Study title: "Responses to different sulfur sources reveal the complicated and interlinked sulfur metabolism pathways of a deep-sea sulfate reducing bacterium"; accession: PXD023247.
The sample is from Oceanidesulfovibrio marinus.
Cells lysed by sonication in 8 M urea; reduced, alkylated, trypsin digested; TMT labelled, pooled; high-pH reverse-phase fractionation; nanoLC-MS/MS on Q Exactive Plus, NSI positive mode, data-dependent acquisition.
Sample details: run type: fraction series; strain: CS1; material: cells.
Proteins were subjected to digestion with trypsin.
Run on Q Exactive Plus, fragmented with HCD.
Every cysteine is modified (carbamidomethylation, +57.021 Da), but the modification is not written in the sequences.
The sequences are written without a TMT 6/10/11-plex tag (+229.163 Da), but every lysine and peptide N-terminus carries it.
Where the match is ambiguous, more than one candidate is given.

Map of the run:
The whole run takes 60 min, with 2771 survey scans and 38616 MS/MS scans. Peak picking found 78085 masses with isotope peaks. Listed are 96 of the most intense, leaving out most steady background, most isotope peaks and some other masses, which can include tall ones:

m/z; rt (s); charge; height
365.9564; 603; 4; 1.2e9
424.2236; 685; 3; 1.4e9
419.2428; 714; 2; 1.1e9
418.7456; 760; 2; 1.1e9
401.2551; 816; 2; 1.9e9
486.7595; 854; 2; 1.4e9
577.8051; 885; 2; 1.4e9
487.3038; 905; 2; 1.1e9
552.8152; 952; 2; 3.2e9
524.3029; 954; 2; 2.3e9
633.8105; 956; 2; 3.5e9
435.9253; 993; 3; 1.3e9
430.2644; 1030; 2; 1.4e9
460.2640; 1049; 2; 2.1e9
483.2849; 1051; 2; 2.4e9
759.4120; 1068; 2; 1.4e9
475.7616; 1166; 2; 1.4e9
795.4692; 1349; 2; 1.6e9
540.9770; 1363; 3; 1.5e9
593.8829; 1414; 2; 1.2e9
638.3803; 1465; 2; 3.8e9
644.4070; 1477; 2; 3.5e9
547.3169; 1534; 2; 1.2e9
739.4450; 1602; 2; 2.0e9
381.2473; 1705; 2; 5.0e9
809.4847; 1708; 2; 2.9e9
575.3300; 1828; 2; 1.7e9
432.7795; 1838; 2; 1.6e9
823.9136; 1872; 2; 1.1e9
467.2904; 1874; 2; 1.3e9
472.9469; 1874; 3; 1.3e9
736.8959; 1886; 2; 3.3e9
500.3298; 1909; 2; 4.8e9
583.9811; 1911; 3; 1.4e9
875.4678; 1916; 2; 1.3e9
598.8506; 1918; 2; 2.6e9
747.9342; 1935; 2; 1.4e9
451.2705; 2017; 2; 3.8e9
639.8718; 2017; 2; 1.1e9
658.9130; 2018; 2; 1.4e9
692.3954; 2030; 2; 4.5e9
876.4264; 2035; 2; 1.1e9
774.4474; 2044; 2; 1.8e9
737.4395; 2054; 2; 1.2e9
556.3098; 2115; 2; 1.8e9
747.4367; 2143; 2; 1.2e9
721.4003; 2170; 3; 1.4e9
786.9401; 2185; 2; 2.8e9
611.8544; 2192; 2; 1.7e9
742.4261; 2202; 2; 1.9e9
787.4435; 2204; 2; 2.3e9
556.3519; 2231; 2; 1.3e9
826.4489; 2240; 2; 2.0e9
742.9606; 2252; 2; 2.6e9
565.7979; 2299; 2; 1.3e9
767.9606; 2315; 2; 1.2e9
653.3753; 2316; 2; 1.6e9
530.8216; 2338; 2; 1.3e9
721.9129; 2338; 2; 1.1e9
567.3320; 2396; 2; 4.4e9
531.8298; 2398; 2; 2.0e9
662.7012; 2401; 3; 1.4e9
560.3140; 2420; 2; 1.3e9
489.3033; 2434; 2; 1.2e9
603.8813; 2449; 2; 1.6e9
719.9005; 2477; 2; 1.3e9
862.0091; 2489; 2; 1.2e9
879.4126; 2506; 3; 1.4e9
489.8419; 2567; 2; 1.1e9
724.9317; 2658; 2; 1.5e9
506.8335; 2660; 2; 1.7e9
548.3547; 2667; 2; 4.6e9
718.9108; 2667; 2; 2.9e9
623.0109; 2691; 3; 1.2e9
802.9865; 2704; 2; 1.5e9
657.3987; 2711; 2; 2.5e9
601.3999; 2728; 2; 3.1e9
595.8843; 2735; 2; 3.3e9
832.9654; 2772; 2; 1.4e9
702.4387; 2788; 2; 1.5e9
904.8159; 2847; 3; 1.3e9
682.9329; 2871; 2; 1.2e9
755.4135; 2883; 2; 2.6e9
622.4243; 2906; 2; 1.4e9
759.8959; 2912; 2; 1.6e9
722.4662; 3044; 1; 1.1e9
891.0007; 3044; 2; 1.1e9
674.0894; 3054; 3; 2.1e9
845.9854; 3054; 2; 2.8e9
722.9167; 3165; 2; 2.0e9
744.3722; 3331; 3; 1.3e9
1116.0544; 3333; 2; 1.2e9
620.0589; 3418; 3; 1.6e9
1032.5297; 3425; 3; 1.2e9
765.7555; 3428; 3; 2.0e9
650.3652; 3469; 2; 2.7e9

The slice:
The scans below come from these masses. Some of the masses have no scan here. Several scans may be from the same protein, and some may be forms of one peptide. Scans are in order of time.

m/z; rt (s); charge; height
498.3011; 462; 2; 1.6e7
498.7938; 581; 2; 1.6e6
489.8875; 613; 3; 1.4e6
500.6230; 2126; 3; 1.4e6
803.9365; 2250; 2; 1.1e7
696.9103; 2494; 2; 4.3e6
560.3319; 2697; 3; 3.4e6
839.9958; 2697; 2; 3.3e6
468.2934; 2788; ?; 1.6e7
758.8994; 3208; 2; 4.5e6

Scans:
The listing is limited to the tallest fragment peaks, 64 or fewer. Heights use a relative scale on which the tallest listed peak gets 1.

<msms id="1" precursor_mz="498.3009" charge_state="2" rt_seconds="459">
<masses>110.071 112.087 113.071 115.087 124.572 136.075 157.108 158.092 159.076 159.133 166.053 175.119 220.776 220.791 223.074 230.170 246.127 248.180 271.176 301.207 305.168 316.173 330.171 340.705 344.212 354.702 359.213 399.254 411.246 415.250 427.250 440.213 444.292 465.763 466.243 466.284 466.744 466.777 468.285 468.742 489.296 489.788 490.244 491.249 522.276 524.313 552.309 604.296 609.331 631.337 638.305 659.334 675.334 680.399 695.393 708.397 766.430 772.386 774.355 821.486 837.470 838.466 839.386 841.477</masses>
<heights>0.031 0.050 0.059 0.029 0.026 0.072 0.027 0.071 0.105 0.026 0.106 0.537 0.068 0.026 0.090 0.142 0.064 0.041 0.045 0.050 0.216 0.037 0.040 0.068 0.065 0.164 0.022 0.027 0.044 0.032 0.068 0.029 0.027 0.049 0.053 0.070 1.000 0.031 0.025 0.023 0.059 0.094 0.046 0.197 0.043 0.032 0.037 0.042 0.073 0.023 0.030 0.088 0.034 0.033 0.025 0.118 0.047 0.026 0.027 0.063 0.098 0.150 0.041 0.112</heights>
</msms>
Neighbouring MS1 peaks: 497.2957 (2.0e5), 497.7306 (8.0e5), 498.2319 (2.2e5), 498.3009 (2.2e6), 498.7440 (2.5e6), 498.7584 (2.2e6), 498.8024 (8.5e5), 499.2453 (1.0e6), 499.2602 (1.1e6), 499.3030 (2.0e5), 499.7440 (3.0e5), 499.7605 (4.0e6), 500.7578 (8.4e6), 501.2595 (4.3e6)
Fragment annotation:
- 110.071: immonium H
- 112.087: immonium R-NH3
- 157.108: y1-H2O+
- 158.092: y1-NH3+
- 175.119: y1+
- 230.170: cleaved tag
- 271.176: y2-NH3+
- 301.207: b1+
- 305.168: b4++
- 354.702: b5++
- 411.246: b6++
- 415.250: b2+
- 444.292: y4+
- 489.296: p-H2O++
- 489.788: p-NH3++
- 524.313: a3+
- 552.309: b3+
- 609.331: b4+
- 680.399: a5+
- 695.393: y6+
- 708.397: b5+
- 821.486: b6+
Candidate sequences:
- ANHGVLR 98%
Protein: 4-hydroxythreonine-4-phosphate dehydrogenase (E8L03_03245, A0ABX6NBN6)

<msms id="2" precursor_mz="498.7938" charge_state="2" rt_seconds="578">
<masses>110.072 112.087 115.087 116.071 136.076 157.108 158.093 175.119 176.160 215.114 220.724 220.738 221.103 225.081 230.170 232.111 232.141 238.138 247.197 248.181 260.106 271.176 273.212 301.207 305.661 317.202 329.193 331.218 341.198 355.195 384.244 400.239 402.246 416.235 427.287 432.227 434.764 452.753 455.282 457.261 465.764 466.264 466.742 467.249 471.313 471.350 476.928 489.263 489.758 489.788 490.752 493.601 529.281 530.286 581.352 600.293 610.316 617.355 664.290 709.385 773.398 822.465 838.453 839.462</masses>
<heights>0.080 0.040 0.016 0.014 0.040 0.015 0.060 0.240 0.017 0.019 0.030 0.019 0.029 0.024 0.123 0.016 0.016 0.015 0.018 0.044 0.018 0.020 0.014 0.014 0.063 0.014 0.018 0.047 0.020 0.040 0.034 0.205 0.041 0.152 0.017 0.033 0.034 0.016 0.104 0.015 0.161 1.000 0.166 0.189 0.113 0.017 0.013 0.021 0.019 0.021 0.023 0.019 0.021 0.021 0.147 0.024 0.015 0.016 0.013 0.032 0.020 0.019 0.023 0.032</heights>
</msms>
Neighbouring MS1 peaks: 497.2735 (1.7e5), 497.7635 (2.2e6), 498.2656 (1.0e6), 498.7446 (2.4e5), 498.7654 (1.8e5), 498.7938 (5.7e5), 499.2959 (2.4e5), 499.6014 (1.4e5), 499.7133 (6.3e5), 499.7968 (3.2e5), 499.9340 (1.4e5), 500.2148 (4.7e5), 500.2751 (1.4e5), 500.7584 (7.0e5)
Relative to scan 1, the neutral mass is about 0.99 Da heavier. The peaks in common include scan 1's b1+ and y1+. Shifted by that mass, divided by the ion's charge: scan 1's b2+ to 416.235, b4+ to 610.316, b4++ to 305.661, b5+ to 709.385, b5++ to 355.195.
Fragment annotation:
- 110.072: immonium H
- 112.087: immonium R-NH3
- 157.108: y1-H2O+
- 158.093: y1-NH3+
- 175.119: y1+
- 230.170: cleaved tag
- 271.176: y2-NH3+
- 273.212: a1+
- 301.207: b1+
- 305.661: b4++
- 355.195: b5++
- 416.235: b2+
- 489.788: p-H2O++
- 581.352: y5+
- 610.316: b4+
- 709.385: b5+
- 822.465: b6+
Candidate sequences:
- AN[Deamidated]HGVLR 95%
Protein: 4-hydroxythreonine-4-phosphate dehydrogenase (E8L03_03245, A0ABX6NBN6)

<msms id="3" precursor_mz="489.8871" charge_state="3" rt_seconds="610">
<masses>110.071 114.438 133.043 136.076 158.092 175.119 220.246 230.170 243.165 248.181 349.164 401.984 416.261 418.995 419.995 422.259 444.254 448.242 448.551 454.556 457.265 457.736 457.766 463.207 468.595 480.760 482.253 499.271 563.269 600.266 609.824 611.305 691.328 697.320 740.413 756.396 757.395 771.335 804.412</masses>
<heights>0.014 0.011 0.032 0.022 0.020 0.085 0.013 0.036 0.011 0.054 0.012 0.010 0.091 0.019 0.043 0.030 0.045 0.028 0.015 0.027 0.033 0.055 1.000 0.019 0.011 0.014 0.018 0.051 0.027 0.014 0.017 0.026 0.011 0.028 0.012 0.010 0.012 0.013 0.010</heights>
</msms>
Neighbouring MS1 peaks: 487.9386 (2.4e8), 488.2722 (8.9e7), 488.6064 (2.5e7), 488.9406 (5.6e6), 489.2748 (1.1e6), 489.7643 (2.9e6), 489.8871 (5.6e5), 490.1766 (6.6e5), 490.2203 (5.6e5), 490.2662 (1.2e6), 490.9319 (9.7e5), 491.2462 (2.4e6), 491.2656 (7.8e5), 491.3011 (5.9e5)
Fragment annotation:
- 110.071: immonium H
- 133.043: immonium C(cam)
- 136.076: immonium Y
- 158.092: y1-NH3+
- 175.119: y1+
- 230.170: cleaved tag
- 349.164: y5++
- 448.242: b2+
- 463.207: y3+
- 600.266: y4+
- 611.305: b3+
- 697.320: y5+
- 771.335: b4+
Candidate sequences:
- SMYCPHCQR 90%
Protein: TlpA family protein disulfide reductase (DQK91_14320, A0A6P1ZEX2)

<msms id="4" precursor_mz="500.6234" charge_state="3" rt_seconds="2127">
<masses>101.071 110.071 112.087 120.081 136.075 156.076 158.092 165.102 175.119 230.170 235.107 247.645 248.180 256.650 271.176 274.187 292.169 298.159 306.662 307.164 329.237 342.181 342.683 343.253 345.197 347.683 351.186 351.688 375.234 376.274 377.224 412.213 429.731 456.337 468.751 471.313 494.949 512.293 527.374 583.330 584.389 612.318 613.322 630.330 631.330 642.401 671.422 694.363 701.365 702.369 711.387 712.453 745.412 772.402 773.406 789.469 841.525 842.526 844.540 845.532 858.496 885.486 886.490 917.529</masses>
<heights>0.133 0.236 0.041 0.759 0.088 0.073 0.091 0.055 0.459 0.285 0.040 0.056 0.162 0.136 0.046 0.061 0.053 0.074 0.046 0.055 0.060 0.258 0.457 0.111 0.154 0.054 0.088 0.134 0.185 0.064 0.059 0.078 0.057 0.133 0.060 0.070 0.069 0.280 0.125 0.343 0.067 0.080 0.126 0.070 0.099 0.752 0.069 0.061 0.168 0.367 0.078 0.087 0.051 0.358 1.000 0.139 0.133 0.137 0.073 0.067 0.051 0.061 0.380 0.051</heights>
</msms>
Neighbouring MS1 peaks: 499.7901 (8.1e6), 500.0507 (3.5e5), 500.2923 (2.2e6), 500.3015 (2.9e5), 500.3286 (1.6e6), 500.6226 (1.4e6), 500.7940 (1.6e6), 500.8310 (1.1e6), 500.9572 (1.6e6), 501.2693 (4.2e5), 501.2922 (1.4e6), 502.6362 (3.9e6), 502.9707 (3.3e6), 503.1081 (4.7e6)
Fragment annotation:
- 101.071: immonium Q
- 110.071: immonium H
- 112.087: immonium R-NH3
- 120.081: immonium F
- 158.092: y1-NH3+
- 175.119: y1+
- 230.170: cleaved tag
- 247.645: y4-H2O++
- 256.650: y4++
- 274.187: y2+
- 292.169: y5++
- 343.253: b1+
- 347.683: y6-NH3++
- 375.234: y3+
- 429.731: y7++
- 456.337: b2+
- 494.949: p-NH3+++
- 512.293: y4+
- 527.374: b3+
- 583.330: y5+
- 642.401: b4+
- 694.363: y6-NH3+
- 711.387: y6+
- 789.469: b5+
- 917.529: b6+
Candidate sequences:
- ILADFQAHTVR 99%
Protein: Autotransporter secretion outer membrane protein TamA (E8L03_14910, A0ABX6NHN7)

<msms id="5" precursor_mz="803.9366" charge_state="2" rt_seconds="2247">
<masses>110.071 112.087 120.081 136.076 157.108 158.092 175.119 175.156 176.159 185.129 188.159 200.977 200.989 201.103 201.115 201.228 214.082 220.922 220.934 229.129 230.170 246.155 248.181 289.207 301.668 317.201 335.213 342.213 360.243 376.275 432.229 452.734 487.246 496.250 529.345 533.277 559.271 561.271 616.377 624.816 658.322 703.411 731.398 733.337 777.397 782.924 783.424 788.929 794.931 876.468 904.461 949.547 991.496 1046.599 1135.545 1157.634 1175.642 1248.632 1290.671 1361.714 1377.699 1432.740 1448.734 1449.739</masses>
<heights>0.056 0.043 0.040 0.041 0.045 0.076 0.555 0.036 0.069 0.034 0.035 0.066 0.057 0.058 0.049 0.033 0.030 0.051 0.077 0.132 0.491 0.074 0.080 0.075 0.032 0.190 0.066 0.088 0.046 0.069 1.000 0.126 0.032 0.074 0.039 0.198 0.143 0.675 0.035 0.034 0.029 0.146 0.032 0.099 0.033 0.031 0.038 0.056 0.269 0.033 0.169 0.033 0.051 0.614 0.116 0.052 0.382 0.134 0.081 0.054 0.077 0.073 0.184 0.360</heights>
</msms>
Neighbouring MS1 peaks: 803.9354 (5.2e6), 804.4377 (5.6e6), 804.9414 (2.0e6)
Fragment annotation:
- 112.087: immonium R-NH3
- 120.081: immonium F
- 157.108: y1-H2O+
- 158.092: y1-NH3+
- 175.119: y1+
- 185.129: IA internal
- 229.129: y2-NH3+
- 230.170: cleaved tag
- 246.155: y2+
- 289.207: a1+
- 317.201: b1+
- 342.213: y3-NH3+
- 432.229: b2+
- 529.345: y5+
- 533.277: a3+
- 561.271: b3+
- 616.377: y6+
- 658.322: b4+
- 703.411: y7+
- 794.931: p-H2O++
- 876.468: a6+
- 904.461: b6+
- 949.547: y9+
- 991.496: b7+
- 1046.599: y10+
- 1135.545: b9+
- 1157.634: y11-H2O+
- 1175.642: y11+
- 1248.632: b10+
- 1290.671: y12+
- 1361.714: b11+
- 1432.740: b12+
Candidate sequences:
- SDEPFVSSGLIAR 99%
Protein: Autotransporter secretion outer membrane protein TamA (E8L03_14910, A0ABX6NHN7)

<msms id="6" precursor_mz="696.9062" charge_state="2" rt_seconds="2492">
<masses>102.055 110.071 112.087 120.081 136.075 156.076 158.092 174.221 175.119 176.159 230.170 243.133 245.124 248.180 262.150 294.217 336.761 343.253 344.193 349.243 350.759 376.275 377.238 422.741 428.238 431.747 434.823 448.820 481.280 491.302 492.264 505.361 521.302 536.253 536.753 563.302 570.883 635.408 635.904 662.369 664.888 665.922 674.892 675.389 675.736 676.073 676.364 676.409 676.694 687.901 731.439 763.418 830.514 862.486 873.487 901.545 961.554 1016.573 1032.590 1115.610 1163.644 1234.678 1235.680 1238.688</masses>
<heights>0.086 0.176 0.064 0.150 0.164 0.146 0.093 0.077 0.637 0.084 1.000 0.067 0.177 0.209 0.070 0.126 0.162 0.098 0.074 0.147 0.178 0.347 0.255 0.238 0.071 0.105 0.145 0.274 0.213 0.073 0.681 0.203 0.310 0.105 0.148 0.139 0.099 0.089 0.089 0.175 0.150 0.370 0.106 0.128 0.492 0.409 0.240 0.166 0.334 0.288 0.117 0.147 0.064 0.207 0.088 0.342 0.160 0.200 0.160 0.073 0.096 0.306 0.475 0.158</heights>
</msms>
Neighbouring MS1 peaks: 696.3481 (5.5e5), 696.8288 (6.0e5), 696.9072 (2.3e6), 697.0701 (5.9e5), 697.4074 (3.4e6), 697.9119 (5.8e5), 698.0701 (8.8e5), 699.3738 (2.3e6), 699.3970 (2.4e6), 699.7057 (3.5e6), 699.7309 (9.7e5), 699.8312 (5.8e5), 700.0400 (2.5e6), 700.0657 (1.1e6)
Fragment annotation:
- 112.087: immonium R-NH3
- 120.081: immonium F
- 158.092: y1-NH3+
- 175.119: y1+
- 230.170: cleaved tag
- 245.124: y2-NH3+
- 262.150: y2+
- 344.193: y3-NH3+
- 349.243: a1+
- 377.238: b1+
- 492.264: b2+
- 563.302: b3+
- 662.369: b4+
- 687.901: p-H2O++
- 731.439: y7+
- 763.418: b5+
- 830.514: y8+
- 862.486: b6+
- 901.545: y9+
- 961.554: b7+
- 1016.573: y10+
- 1032.590: b8+
Candidate sequences:
- FDAVTVVAVSR 99%
Protein: Autotransporter secretion outer membrane protein TamA (E8L03_14910, A0ABX6NHN7)

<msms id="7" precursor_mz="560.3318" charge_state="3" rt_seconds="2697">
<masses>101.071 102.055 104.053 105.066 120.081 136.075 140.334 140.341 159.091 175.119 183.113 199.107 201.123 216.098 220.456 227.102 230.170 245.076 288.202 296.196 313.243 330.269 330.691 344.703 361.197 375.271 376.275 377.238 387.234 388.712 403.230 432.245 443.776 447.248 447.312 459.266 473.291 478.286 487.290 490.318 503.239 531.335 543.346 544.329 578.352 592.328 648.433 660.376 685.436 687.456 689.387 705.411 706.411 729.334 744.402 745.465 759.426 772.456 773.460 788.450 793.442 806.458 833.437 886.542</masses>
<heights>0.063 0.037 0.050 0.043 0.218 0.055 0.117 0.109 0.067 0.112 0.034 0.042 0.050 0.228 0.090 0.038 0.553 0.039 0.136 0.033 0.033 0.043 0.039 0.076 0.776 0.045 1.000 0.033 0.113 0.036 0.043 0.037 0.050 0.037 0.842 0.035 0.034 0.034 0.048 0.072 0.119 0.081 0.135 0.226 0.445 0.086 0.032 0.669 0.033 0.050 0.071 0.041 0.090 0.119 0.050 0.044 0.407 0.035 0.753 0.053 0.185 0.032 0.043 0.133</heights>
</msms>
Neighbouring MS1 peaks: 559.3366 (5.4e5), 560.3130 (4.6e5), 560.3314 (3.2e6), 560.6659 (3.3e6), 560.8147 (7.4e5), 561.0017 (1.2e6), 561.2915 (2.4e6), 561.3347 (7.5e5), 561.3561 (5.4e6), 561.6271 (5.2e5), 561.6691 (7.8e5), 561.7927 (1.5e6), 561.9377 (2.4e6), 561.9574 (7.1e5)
Fragment annotation:
- 101.071: immonium Q
- 102.055: immonium E
- 104.053: immonium M
- 183.113: TV-H2O internal
- 201.123: TV internal
- 216.098: SQ internal
- 230.170: cleaved tag
- 376.275: y1+
- 388.712: y5-NH3++
- 447.312: y2+
- 531.335: b3+
- 578.352: y3+
- 660.376: b4+
- 689.387: y4-NH3+
- 706.411: y4+
- 745.465: a5+
- 773.460: b5+
- 793.442: y5+
- 886.542: b6+
Candidate sequences:
- TTVELISQMAK 99%
Protein: 4-hydroxythreonine-4-phosphate dehydrogenase (E8L03_03245, A0ABX6NBN6)
Probably co-isolated: GSFALTFPEPCAR (3+, m/z 561.29): y1+ 175.119, y4+ 503.239, b4+ 592.328, b5+ 705.411, y6+ 729.334, b6+ 806.458

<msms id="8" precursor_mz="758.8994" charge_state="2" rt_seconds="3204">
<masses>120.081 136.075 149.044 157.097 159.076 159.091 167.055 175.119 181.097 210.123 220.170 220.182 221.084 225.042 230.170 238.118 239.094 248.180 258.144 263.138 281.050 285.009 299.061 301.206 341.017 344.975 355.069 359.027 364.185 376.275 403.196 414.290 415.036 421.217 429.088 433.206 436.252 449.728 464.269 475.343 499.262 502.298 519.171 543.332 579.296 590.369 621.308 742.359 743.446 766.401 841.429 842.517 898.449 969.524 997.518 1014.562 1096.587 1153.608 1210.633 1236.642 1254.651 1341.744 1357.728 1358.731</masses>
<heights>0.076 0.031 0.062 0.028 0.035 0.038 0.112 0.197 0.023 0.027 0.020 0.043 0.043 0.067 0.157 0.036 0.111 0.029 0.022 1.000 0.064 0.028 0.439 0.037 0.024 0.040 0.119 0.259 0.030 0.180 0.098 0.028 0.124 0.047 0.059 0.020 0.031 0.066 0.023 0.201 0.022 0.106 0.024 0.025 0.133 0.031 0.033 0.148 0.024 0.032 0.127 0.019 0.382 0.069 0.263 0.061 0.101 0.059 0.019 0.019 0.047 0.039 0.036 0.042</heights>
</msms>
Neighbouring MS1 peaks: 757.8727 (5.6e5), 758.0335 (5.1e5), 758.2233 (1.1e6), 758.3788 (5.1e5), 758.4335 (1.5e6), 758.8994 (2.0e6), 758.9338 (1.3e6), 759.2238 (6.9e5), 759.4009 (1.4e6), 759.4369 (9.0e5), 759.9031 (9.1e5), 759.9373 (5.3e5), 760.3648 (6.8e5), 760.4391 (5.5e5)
Fragment annotation:
- 120.081: immonium F
- 136.075: immonium Y
- 157.097: VG internal
- 159.076: GT internal
- 230.170: cleaved tag
- 258.144: VGT internal
- 263.138: y2+
- 301.206: b1+
- 364.185: y3+
- 403.196: y4-H2O+
- 464.269: b2+
- 579.296: b3+
- 742.359: b4+
- 841.429: b5+
- 898.449: b6+
- 969.524: a7+
- 997.518: b7+
- 1096.587: b8+
- 1153.608: b9+
- 1236.642: b10-H2O+
- 1254.651: b10+
Candidate sequences:
- AYDYVGVVGTPF 99%
Protein: TlpA family protein disulfide reductase (DQK91_14320, A0A6P1ZEX2)

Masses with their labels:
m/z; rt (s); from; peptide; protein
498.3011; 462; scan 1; ANHGVLR; 4-hydroxythreonine-4-phosphate dehydrogenase (A0ABX6NBN6)
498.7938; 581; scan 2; AN[Deamidated]HGVLR; 4-hydroxythreonine-4-phosphate dehydrogenase (A0ABX6NBN6)
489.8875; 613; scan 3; SMYCPHCQR; TlpA family protein disulfide reductase (A0A6P1ZEX2)
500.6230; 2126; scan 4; ILADFQAHTVR; Autotransporter secretion outer membrane protein TamA (A0ABX6NHN7)
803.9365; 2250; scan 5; SDEPFVSSGLIAR; Autotransporter secretion outer membrane protein TamA (A0ABX6NHN7)
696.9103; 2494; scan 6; FDAVTVVAVSR; Autotransporter secretion outer membrane protein TamA (A0ABX6NHN7)
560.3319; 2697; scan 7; TTVELISQMAK; 4-hydroxythreonine-4-phosphate dehydrogenase (A0ABX6NBN6)
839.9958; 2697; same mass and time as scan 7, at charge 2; TTVELISQMAK; 4-hydroxythreonine-4-phosphate dehydrogenase (A0ABX6NBN6)
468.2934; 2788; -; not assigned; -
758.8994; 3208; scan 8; AYDYVGVVGTPF; TlpA family protein disulfide reductase (A0A6P1ZEX2)

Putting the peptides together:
- Scans 1, 2 and 7: 2 peptides of 4-hydroxythreonine-4-phosphate dehydrogenase (E8L03_03245, A0ABX6NBN6). These scans cover residues 313-330 of its 335 residues.
- Scans 3 and 8: 2 peptides of TlpA family protein disulfide reductase (DQK91_14320, A0A6P1ZEX2). These scans cover residues 86-94 and 150-161 of its 200 residues.
- Scans 4, 5 and 6: 3 peptides of Autotransporter secretion outer membrane protein TamA (E8L03_14910, A0ABX6NHN7). These scans cover residues 74-86, 164-174 and 195-205 of its 616 residues.